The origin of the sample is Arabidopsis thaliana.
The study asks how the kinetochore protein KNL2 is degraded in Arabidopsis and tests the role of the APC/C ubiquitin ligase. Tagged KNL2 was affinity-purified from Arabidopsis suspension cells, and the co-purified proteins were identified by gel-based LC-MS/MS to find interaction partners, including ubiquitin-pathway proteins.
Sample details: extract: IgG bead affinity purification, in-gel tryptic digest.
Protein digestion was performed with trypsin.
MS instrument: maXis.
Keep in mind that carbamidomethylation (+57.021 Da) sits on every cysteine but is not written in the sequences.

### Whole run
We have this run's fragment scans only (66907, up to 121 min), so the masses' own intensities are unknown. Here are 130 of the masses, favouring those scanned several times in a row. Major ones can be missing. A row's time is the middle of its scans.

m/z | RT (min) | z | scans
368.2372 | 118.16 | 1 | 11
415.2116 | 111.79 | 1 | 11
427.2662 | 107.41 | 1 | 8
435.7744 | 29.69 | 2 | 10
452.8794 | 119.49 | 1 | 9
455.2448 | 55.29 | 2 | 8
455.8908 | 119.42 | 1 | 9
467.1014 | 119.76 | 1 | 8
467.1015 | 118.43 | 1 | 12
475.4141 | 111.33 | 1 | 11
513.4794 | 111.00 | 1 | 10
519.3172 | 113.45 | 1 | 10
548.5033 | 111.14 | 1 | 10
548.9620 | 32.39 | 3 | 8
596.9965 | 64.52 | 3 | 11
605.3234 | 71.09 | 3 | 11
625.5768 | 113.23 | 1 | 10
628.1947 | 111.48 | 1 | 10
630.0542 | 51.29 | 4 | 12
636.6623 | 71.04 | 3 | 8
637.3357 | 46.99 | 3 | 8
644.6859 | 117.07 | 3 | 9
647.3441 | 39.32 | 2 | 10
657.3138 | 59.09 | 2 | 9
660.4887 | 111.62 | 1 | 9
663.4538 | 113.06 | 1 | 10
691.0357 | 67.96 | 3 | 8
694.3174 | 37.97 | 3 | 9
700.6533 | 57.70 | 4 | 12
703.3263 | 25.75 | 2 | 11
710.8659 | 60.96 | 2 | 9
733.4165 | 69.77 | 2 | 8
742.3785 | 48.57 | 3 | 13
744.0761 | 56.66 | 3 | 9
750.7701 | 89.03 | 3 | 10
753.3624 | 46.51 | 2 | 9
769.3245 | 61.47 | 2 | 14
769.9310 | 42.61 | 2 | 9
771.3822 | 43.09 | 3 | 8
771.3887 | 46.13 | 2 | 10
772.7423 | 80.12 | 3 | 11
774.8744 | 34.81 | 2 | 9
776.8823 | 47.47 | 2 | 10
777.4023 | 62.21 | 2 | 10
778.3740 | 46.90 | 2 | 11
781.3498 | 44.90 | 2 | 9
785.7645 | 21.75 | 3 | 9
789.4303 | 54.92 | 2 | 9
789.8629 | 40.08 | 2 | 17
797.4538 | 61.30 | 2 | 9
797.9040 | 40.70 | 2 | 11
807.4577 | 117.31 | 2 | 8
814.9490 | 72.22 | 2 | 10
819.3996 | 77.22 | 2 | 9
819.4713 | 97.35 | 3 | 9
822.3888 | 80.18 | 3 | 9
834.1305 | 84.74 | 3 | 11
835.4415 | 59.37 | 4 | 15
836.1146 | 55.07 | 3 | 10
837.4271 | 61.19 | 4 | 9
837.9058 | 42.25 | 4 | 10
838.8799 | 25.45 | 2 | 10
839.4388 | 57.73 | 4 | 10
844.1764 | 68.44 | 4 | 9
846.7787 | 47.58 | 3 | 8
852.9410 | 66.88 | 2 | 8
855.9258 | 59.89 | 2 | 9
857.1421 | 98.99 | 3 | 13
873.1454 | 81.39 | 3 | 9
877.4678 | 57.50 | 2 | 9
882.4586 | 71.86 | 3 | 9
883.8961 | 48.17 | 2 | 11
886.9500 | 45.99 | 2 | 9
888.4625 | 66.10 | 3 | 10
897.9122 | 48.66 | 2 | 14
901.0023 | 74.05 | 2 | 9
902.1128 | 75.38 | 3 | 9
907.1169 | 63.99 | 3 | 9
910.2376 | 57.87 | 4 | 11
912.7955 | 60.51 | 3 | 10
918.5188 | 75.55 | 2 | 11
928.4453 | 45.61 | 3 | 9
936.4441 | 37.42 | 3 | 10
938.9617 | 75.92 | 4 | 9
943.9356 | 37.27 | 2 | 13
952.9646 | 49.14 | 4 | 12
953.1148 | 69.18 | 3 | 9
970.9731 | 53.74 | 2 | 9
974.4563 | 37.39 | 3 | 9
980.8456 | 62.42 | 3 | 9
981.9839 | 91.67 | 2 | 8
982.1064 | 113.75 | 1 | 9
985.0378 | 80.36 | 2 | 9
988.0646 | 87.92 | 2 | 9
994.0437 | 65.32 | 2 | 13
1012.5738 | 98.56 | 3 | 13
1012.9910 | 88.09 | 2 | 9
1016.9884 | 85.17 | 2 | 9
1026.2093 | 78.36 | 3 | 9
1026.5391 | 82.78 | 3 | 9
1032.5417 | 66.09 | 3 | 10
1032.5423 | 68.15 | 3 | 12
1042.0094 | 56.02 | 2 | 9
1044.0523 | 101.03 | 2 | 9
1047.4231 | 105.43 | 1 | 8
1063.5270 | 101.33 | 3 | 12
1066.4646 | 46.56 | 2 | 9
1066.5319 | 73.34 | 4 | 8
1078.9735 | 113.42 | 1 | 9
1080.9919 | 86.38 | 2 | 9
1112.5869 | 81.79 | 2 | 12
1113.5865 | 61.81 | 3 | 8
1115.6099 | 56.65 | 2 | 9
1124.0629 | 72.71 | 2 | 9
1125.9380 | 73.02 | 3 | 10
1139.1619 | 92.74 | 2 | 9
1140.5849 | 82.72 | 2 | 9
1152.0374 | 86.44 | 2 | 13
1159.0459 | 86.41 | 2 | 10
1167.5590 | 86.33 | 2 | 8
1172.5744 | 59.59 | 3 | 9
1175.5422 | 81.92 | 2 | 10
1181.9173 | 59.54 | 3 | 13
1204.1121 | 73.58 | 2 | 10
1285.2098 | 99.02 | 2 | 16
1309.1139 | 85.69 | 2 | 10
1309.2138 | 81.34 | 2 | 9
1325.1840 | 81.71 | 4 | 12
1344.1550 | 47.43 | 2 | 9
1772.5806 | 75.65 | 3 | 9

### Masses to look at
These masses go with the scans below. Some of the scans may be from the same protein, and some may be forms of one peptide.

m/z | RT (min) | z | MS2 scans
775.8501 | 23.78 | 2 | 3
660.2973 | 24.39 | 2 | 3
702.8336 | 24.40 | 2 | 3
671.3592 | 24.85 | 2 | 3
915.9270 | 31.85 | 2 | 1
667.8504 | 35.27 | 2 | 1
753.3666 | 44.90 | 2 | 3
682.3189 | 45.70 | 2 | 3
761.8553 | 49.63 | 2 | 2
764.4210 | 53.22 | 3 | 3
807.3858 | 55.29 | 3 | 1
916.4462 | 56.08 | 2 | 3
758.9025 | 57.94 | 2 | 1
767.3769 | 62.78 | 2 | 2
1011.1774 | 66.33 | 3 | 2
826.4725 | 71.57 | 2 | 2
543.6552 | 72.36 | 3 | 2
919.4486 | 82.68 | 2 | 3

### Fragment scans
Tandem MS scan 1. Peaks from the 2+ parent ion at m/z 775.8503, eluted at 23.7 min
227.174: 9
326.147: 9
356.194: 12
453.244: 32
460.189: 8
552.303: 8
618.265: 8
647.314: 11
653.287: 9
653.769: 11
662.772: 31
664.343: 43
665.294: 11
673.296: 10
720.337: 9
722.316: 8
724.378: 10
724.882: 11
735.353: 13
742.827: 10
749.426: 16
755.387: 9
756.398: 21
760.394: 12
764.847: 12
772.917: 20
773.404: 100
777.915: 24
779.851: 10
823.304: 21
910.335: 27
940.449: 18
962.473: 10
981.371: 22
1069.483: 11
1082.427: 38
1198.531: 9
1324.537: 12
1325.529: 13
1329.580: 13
What each peak is:
227.174: b2
356.194: internal LGGQ
552.303: b6-H2O
653.769: y13-H2O^2
662.772: y13^2
823.304: y7
910.335: y8
981.371: y9
1082.427: y10
1324.537: y13
1325.529: y13 13C
Best hit: LLGGQTASCPSDGCK [highly likely, 90%]

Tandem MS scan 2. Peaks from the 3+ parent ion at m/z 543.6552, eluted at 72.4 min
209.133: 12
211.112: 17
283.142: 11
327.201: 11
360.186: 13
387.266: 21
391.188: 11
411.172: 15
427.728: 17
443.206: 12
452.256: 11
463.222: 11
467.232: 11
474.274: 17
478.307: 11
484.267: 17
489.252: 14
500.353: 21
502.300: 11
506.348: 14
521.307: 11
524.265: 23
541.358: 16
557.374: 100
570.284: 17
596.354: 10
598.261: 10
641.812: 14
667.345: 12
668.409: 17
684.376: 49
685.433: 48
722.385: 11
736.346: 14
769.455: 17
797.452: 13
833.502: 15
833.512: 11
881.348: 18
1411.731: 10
What each peak is:
387.266: y3
500.353: y4
521.307: b5
557.374: y5
667.345: b6-NH3
668.409: y6-NH3
685.433: y6
769.455: a7
797.452: b7
Best hit: IPNPVYLFQGIVLR [almost certain, 99%]

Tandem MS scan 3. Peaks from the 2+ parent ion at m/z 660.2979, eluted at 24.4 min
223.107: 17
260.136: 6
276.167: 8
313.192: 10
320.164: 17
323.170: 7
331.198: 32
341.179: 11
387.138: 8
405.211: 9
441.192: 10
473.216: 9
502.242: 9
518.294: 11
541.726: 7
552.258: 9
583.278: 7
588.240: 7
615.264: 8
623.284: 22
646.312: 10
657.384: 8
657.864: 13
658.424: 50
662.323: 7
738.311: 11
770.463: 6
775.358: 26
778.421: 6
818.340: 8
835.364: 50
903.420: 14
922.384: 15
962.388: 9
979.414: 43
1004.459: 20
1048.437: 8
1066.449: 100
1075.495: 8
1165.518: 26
What each peak is:
276.167: y2
323.170: b4-H2O
341.179: b4
405.211: y3
623.284: y5
738.311: y6
818.340: y7-NH3
835.364: y7
962.388: y9-NH3
979.414: y9
1048.437: y10-H2O
1066.449: y10
1165.518: y11
Best hit: GPVSGSPDMSETR [almost certain, 99%]

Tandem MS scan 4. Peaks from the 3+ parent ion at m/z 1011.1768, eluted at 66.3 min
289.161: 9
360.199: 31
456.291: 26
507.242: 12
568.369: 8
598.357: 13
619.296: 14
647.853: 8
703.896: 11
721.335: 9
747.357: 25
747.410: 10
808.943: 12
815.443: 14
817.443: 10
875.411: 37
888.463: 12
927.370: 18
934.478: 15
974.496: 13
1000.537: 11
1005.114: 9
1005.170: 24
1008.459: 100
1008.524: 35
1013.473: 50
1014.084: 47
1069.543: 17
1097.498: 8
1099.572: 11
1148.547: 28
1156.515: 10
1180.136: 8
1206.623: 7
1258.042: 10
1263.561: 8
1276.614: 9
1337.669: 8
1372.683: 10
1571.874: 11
What each peak is:
289.161: y2
360.199: y3
598.357: b5
619.296: y5
703.896: b12^2
747.357: y6
747.410: b13^2
875.411: y7
974.496: y8
1005.170: precursor-H2O^3
1148.547: y10
1276.614: y11
Best hit: KLDLQPEDIQILSDFQSSVQQCVANR [highly likely, 90%]

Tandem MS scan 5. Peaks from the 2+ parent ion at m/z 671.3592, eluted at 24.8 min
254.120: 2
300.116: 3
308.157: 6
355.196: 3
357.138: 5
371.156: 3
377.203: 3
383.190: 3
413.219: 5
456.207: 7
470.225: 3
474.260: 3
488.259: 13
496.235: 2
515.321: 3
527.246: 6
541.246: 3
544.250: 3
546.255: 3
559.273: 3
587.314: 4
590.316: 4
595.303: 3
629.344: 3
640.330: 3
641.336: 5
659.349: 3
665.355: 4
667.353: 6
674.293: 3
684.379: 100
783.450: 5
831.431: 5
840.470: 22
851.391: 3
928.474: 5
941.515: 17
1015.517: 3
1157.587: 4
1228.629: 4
What each peak is:
355.196: internal TGVP
383.190: b4-H2O
488.259: y4
559.273: b6
640.330: b7-H2O
667.353: y6-NH3
684.379: y6
783.450: y7
840.470: y8
941.515: y9
1157.587: y11
1228.629: y12
Best hit: IASETGVPVGQQR [almost certain, 99%]

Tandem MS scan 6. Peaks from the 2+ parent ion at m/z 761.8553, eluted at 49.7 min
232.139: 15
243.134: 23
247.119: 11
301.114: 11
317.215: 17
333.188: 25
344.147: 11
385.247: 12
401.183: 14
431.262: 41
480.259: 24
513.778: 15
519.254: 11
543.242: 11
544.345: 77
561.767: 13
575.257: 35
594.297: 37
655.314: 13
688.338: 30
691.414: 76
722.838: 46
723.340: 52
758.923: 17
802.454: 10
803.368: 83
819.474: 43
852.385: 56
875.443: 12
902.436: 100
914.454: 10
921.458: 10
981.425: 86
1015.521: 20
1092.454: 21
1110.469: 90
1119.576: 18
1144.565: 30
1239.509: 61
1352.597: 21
What each peak is:
232.139: y2
333.188: y3
480.259: y4
594.297: y5
723.340: y6
852.385: y7
981.425: y8
1092.454: y9-H2O
1110.469: y9
1239.509: y10
1352.597: y11
Best hit: GILEEEEENFTGR [almost certain, 99%]

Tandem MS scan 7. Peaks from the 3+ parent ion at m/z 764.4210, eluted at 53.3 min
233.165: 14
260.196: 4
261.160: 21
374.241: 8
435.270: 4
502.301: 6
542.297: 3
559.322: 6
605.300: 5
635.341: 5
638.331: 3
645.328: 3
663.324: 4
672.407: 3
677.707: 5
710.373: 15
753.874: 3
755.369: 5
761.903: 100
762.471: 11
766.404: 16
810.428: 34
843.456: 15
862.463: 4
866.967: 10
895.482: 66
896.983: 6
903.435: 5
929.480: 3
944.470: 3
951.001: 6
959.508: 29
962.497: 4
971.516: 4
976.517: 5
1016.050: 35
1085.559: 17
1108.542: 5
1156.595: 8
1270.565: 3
What each peak is:
233.165: a2
261.160: b2
374.241: b3
502.301: b4
542.297: b5-NH3
559.322: b5
672.407: b6
677.707: y18^3
710.373: y12^2
810.428: y14^2
866.967: y15^2
895.482: y16^2
951.001: y17-NH3^2
959.508: y17^2
1016.050: y18^2
Best hit: FILQGISLPEEDRLPASLHR [highly likely, 90%]
Apparently also in the isolation window: FLIAGGGAPEIELSR, 2+, precursor 765.42. Ions: y7 843.456, y9 971.516, y11 1085.559, y12 1156.595

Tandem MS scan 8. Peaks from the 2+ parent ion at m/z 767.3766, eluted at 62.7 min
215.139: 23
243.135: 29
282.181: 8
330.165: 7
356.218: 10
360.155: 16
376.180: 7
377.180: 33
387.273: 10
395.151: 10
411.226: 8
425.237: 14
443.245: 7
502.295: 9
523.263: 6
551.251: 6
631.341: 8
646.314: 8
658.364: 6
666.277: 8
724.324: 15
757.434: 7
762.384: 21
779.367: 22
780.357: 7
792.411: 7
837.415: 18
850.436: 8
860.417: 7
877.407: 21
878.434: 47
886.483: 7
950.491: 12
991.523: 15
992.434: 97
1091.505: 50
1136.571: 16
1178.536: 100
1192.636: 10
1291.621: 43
What each peak is:
215.139: a2
243.135: b2
330.165: internal EIS
356.218: b3
387.273: y3
425.237: b4-H2O
443.245: b4
502.295: y4
631.341: y5
646.314: y11^2
762.384: y6
877.407: y7
992.434: y8
1091.505: y9
1178.536: y10
1291.621: y11
Best hit: LEISVDDMEDLVR [almost certain, 99%]

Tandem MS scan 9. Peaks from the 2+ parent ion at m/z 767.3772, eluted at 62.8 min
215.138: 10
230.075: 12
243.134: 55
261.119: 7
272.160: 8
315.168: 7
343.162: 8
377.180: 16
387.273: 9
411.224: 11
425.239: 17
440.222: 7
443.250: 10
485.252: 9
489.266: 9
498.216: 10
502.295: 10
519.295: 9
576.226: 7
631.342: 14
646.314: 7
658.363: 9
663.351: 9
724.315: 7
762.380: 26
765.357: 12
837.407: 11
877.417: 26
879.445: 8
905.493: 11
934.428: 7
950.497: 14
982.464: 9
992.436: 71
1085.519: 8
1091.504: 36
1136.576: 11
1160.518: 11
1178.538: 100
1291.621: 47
The same precursor as scan 8 and at about the same time. Shared peaks include scan 8's y5, y6, y7, y8, y9, y10, y11 and y11^2.
What each peak is:
215.138: a2
243.134: b2
387.273: y3
425.239: b4-H2O
443.250: b4
502.295: y4
631.342: y5
646.314: y11^2
762.380: y6
877.417: y7
992.436: y8
1091.504: y9
1160.518: y10-H2O
1178.538: y10
1291.621: y11
Best hit: LEISVDDMEDLVR [almost certain, 99%]

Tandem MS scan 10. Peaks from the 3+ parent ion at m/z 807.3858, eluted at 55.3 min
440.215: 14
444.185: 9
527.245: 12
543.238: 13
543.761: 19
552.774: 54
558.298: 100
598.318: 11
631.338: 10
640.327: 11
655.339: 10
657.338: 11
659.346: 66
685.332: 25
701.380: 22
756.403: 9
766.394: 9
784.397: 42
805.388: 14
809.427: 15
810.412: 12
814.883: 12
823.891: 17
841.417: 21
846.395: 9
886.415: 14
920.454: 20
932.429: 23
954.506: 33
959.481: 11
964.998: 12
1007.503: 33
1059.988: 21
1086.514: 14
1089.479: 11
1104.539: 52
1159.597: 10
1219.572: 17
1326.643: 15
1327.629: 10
What each peak is:
631.338: y5
846.395: y15-H2O^2
932.429: y17^2
1059.988: y20^2
Best hit: TTVPSAPGAM[Oxidation]MTTDQGNLLDDLR [less likely, 30%]; else TTVPSAPGAMM[Oxidation]TTDQGNLLDDLR [less likely, 30%]

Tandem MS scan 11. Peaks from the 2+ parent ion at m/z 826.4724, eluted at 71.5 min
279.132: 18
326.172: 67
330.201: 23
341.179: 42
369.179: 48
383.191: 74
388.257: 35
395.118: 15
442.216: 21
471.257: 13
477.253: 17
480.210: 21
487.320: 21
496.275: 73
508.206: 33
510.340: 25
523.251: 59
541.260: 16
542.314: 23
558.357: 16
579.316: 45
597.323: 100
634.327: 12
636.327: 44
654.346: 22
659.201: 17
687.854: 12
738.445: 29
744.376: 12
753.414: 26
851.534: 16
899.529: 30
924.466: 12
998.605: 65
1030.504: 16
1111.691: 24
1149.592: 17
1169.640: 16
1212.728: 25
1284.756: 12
What each peak is:
341.179: a4
369.179: b4
388.257: y3
487.320: y4
523.251: b6-H2O
541.260: b6
558.357: y5
636.327: b7-H2O
654.346: b7
753.414: b8
899.529: y8
998.605: y9
1111.691: y10
1212.728: y11
Best hit: [Gln->pyro-Glu]-QSAVATLVNQVAVLQK [almost certain, 99%]

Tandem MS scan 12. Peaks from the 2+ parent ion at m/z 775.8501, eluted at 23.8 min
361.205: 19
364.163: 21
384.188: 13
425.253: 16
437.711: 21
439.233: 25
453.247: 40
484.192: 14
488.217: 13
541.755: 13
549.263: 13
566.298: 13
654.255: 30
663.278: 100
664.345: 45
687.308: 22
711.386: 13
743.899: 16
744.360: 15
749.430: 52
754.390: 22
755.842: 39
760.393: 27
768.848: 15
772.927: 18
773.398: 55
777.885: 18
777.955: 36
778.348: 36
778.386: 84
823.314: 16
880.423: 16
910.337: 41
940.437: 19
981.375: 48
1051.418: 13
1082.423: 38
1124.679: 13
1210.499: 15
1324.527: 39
The same precursor as scan 1 and at about the same time. The peaks in common include that scan's y7, y8, y9, y10 and y13.
What each peak is:
364.163: y3
654.255: y13-NH3^2
663.278: y6
823.314: y7
910.337: y8
981.375: y9
1082.423: y10
1210.499: y11
1324.527: y13
Best hit: LLGGQTASCPSDGCK [almost certain, 99%]

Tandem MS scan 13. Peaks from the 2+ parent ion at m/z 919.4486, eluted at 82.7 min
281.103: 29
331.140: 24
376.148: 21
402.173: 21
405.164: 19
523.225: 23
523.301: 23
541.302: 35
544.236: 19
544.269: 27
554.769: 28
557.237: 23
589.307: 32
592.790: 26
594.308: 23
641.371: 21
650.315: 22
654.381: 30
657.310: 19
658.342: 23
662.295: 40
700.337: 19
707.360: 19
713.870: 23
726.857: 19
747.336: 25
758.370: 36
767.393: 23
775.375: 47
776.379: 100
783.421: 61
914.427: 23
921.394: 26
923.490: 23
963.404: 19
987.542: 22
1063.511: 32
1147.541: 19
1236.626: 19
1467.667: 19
What each peak is:
281.103: y2
523.225: y4
662.295: b5
707.360: y6
775.375: b6
1063.511: y10
Best hit: VM[Oxidation]QTWLPASTALLEMM [more likely than not, 75%]

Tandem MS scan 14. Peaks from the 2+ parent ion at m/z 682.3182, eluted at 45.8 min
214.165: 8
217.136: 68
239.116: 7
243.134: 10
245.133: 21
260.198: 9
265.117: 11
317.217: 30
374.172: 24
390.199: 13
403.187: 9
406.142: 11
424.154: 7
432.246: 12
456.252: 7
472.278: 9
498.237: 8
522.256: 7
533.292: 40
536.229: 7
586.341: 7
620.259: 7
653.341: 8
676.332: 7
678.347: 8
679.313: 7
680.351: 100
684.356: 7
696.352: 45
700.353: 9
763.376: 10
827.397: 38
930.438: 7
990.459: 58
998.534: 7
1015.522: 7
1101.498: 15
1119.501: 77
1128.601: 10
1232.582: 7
What each peak is:
217.136: a2
243.134: internal IE
245.133: b2
260.198: y2
265.117: internal YT
317.217: y3
374.172: b3
406.142: internal EYM-H2O
424.154: internal EYM
432.246: y4
533.292: y5
678.347: y6-H2O
696.352: y6
827.397: y7
990.459: y8
1101.498: y9-H2O
1119.501: y9
1232.582: y10
Best hit: MIEYMYTDGLK [almost certain, 99%]

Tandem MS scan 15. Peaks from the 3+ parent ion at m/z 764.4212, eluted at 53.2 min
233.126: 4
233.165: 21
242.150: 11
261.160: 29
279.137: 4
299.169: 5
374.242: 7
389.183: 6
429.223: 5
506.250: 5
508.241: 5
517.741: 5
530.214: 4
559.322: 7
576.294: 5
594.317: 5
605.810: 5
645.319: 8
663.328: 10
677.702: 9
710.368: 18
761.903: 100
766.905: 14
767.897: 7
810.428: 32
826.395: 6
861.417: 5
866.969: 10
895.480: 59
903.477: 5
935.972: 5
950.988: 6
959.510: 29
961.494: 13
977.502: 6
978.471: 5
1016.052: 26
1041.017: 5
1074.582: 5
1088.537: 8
The same precursor as scan 7 and at about the same time. The peaks in common include scan 7's b5, y12^2, y14^2, y15^2, y16^2, y17^2, y18^2 and y18^3.
What each peak is:
233.165: a2
242.150: internal LQ
261.160: b2
299.169: internal LQG
374.242: b3
559.322: b5
677.702: y18^3
710.368: y12^2
766.905: y13^2
810.428: y14^2
866.969: y15^2
895.480: y16^2
950.988: y17-NH3^2
959.510: y17^2
1016.052: y18^2
Best hit: FILQGISLPEEDRLPASLHR [highly likely, 90%]

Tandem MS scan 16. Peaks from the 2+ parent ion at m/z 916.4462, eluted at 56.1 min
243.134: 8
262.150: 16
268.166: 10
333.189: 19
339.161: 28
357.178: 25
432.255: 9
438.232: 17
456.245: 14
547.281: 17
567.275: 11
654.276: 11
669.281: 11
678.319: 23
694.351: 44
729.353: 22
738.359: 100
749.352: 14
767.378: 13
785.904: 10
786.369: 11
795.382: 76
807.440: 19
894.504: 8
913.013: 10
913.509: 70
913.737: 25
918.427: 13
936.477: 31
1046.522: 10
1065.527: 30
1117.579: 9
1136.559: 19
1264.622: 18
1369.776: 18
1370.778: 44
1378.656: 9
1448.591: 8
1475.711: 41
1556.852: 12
What each peak is:
243.134: b2
262.150: y2
333.189: y3
339.161: b3-H2O
357.178: b3
432.255: y4
547.281: y5
669.281: internal PNQAEE
678.319: b6-H2O
694.351: y6
729.353: y13-H2O^2
738.359: y13^2
749.352: b7-H2O
767.378: b7
786.369: y14-H2O^2
795.382: y14^2
807.440: y7
936.477: y8
1065.527: y9
1136.559: y10
1264.622: y11
1378.656: y12
1475.711: y13
Best hit: EINPNQAEEIFDVASR [almost certain, 99%]

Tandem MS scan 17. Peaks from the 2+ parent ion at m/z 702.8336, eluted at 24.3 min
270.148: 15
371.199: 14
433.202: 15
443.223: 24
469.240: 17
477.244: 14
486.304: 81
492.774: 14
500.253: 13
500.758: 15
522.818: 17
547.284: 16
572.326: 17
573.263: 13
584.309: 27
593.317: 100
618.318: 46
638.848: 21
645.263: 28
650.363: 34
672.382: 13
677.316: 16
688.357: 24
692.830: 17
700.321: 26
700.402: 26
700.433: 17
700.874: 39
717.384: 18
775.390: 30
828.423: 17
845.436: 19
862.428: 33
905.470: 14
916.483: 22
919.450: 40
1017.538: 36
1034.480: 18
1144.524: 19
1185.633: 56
What each peak is:
371.199: b3
486.304: y4
573.263: y11-NH3^2
584.309: y5-NH3
688.357: y6
775.390: y7
862.428: y8
919.450: y9
1034.480: y10
1144.524: y11-H2O
Best hit: LEQDGSSSDPTLR [almost certain, 99%]

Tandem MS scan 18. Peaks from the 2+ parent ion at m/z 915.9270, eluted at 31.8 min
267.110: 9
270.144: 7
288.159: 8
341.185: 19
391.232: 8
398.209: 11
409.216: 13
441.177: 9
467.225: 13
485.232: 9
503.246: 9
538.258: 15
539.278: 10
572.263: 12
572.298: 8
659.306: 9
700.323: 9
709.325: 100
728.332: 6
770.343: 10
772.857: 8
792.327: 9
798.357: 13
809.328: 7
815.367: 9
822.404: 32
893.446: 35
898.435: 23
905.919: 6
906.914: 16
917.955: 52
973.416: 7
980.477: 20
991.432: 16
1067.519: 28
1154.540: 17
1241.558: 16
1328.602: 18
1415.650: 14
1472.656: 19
What each peak is:
270.144: b3-H2O
288.159: b3
341.185: b4-H2O
398.209: b5-H2O
409.216: y3
485.232: b6-H2O
503.246: b6
538.258: y4
572.263: b7-H2O
659.306: b8-H2O
709.325: y6
728.332: y15-NH3^2
822.404: y7
893.446: y8
906.914: precursor-H2O^2
980.477: y9
991.432: b12-H2O
1067.519: y10
1154.540: y11
1241.558: y12
1328.602: y13
1415.650: y14
1472.656: y15
Best hit: SLSAGSSSSSSAIGNESFR [almost certain, 99%]

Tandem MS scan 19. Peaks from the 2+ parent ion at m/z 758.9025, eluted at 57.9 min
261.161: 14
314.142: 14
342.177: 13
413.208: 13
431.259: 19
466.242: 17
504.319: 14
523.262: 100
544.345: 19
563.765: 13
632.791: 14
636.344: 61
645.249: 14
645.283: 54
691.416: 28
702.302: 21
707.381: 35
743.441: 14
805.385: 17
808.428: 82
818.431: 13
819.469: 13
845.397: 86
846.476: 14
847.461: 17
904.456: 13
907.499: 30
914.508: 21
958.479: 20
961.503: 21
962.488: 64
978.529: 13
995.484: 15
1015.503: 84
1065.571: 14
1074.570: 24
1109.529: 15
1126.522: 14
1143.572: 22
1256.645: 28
What each peak is:
261.161: b2
645.283: y5
845.397: y7
958.479: y8
1015.503: y9
1143.572: y10
1256.645: y11
Best hit: FILQGISLPEEDR [almost certain, 99%]

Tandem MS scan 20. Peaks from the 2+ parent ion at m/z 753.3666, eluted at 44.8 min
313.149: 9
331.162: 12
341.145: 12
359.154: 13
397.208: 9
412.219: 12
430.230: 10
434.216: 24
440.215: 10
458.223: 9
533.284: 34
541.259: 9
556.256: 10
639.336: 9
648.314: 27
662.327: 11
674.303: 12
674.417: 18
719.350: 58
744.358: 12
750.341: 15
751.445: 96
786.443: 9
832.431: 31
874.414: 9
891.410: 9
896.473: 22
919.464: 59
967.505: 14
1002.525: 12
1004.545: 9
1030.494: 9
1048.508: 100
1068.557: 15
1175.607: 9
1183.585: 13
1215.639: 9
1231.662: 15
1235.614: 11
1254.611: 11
What each peak is:
331.162: a4
341.145: b4-H2O
359.154: b4
430.230: a5
434.216: y3
440.215: b5-H2O
458.223: b5
533.284: y4
648.314: y5
674.303: b7
719.350: y6
744.358: precursor-H2O^2
832.431: y7
919.464: y8
1030.494: y9-H2O
1048.508: y9
Best hit: VGDSVESLADVCVR [almost certain, 99%]

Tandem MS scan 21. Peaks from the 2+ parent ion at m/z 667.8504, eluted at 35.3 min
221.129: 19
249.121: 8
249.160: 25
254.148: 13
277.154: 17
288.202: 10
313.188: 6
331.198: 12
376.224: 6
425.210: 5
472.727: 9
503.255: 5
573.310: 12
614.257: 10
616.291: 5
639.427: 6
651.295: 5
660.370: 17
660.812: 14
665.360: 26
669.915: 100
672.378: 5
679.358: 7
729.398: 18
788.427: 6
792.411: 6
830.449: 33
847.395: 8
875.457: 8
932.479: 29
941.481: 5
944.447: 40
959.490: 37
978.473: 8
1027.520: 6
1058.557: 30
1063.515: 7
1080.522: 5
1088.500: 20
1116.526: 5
What each peak is:
249.160: a2
277.154: b2
313.188: internal VNV
376.224: b3
573.310: y5
672.378: y6
729.398: y7
830.449: y8
941.481: y9-H2O
959.490: y9
1058.557: y10
Best hit: YLVETGVNVNAR [highly likely, 90%]

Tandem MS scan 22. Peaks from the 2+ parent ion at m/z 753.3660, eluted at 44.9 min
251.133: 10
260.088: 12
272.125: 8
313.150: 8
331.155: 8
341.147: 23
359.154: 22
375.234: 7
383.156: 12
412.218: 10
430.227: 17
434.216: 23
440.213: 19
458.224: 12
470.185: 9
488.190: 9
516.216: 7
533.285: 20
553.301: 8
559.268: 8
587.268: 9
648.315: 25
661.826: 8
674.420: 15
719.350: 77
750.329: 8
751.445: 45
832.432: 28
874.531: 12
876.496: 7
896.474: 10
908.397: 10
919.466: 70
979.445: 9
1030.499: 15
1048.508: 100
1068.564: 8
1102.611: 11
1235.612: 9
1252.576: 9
The same precursor as scan 20 and at about the same time. The peaks in common include that scan's b5, y3, y4, y5, y6, y7, y8 and y9.
What each peak is:
260.088: internal GDS
272.125: b3
341.147: b4-H2O
359.154: b4
430.227: a5
434.216: y3
440.213: b5-H2O
458.224: b5
533.285: y4
559.268: a6
587.268: b6
648.315: y5
719.350: y6
832.432: y7
919.466: y8
1030.499: y9-H2O
1048.508: y9
Best hit: VGDSVESLADVCVR [almost certain, 99%]

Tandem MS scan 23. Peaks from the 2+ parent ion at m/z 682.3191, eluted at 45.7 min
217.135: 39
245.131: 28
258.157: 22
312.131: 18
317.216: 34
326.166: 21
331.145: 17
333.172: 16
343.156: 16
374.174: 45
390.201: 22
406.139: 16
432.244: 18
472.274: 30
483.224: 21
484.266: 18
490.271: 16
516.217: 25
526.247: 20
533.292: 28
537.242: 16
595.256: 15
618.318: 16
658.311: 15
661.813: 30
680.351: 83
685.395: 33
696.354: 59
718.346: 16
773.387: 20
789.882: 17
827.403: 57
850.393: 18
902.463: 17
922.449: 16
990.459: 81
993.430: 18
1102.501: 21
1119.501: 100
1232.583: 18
Same precursor as scan 14 and at about the same time. Shared peaks include that scan's y3, y4, y5, y6, y7, y8, y9 and y10.
What each peak is:
217.135: a2
245.131: b2
317.216: y3
374.174: b3
432.244: y4
533.292: y5
537.242: b4
696.354: y6
827.403: y7
990.459: y8
1119.501: y9
1232.583: y10
Best hit: MIEYMYTDGLK [almost certain, 99%]

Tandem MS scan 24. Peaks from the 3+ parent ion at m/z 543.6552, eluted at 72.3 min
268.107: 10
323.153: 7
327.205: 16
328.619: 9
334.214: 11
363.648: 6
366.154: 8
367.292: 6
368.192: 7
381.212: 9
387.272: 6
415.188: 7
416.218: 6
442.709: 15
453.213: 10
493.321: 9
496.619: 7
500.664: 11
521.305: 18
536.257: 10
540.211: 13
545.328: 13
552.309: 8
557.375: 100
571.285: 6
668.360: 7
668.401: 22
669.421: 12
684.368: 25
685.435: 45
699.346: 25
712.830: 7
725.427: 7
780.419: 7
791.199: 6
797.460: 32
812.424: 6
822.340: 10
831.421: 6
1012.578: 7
The same precursor as scan 2 and at about the same time. The peaks in common include scan 2's b5, b7, y3, y5 and y6.
What each peak is:
387.272: y3
521.305: b5
557.375: y5
571.285: internal PNPVY
668.401: y6-NH3
684.368: b6
685.435: y6
780.419: b7-NH3
797.460: b7
Best hit: IPNPVYLFQGIVLR [highly likely, 90%]

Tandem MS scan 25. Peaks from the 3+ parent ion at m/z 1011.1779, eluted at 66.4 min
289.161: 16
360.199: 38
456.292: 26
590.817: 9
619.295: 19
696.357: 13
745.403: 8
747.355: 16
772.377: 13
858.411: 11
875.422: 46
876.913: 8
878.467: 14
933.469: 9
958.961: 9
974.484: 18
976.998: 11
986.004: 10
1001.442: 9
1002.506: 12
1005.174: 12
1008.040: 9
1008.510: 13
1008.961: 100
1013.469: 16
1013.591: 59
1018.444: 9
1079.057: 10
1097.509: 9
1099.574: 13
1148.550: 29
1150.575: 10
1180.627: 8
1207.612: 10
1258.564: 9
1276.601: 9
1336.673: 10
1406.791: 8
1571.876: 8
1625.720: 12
Same precursor as scan 4 and at about the same time. The peaks in common include that scan's y2, y3, y5, y6, y7, y8, y10 and y11.
What each peak is:
289.161: y2
360.199: y3
590.817: b10^2
619.295: y5
696.357: internal PEDIQI
747.355: y6
875.422: y7
878.467: b15^2
933.469: b16-H2O^2
974.484: y8
976.998: b17-H2O^2
986.004: b17^2
1005.174: precursor-H2O^3
1079.057: b19^2
1148.550: y10
1180.627: b10
1276.601: y11
1336.673: b23^2
1406.791: b12
1625.720: y14
Best hit: KLDLQPEDIQILSDFQSSVQQCVANR [highly likely, 90%]

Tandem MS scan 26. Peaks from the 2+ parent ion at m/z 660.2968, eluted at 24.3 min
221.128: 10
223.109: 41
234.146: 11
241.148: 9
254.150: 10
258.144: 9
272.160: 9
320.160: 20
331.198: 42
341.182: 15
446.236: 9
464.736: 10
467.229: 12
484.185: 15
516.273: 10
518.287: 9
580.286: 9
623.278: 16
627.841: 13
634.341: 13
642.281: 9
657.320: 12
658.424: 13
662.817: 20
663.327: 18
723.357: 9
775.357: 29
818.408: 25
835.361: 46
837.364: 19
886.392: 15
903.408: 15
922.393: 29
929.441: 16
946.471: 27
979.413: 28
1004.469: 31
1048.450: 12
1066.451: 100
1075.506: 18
The same precursor as scan 3 and at about the same time. Shared peaks include that scan's b4, y5, y7, y9 and y10.
What each peak is:
254.150: b3
341.182: b4
467.229: b6-H2O
623.278: y5
835.361: y7
922.393: y8
979.413: y9
1066.451: y10
Best hit: GPVSGSPDMSETR [highly likely, 90%]

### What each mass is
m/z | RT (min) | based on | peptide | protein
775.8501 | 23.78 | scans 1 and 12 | LLGGQTASCPSDGCK | non-specific serine/threonine protein kinase (A0A7G2EUW0)
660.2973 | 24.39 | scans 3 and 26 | GPVSGSPDMSETR | SIA1
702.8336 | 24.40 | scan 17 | LEQDGSSSDPTLR | Ubiquitin-like domain-containing protein (Q9FH07)
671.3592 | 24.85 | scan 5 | IASETGVPVGQQR | Ubiquitin-like domain-containing protein (Q9FH07)
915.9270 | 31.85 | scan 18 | SLSAGSSSSSSAIGNESFR | non-specific serine/threonine protein kinase (A0A7G2EUW0)
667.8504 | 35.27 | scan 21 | YLVETGVNVNAR | At2g04740
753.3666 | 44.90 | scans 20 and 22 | VGDSVESLADVCVR | At2g04740
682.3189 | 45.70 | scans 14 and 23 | MIEYMYTDGLK | At2g04740
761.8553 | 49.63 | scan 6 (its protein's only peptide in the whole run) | GILEEEEENFTGR | ARM repeat superfamily protein (A0A5S9Y6C9) (rests on one peptide)
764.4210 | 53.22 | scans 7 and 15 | FILQGISLPEEDRLPASLHR | At2g04740
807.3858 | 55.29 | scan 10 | TTVPSAPGAM[Oxidation]MTTDQGNLLDDLR (only a guess) | At2g04740, if the peptide is right
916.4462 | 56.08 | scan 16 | EINPNQAEEIFDVASR | At2g04740
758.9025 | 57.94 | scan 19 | FILQGISLPEEDR | At2g04740
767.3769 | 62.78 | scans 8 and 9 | LEISVDDMEDLVR | At2g04740
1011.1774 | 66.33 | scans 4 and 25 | KLDLQPEDIQILSDFQSSVQQCVANR | SIA1
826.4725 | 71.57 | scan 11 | [Gln->pyro-Glu]-QSAVATLVNQVAVLQK | non-specific serine/threonine protein kinase (A0A7G2EUW0)
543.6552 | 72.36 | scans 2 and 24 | IPNPVYLFQGIVLR | SIA1
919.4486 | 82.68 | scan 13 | VM[Oxidation]QTWLPASTALLEMM (uncertain) | LOS1, if the peptide is right

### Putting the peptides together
- Scans 1, 11, 12 and 18: 3 peptides of non-specific serine/threonine protein kinase (AT9943_LOCUS12805, A0A7G2EUW0). These scans cover residues 140-158, 251-266 and 347-361 of its 1269 residues.
- Scans 2, 3, 4, 24, 25 and 26: 3 peptides of Sialyltransferase-like protein 1 (SIA1, Q8VZJ0). These scans cover residues 40-65, 267-280 and 408-420 of its 474 residues.
- Scans 5 and 17: 2 peptides of Ubiquitin-like domain-containing protein (Q9FH07). These scans cover residues 76-88 and 352-364 of its 902 residues.
- Scans 7, 8, 9, 14, 15, 16, 19, 20, 21, 22 and 23: 7 peptides of BTB/POZ domain-containing protein At2g04740 (At2g04740, Q9SJ85). These scans cover residues 54-65, 236-248, 287-306, 330-343 and 401-427 of its 578 residues. Scan 10 may belong here too.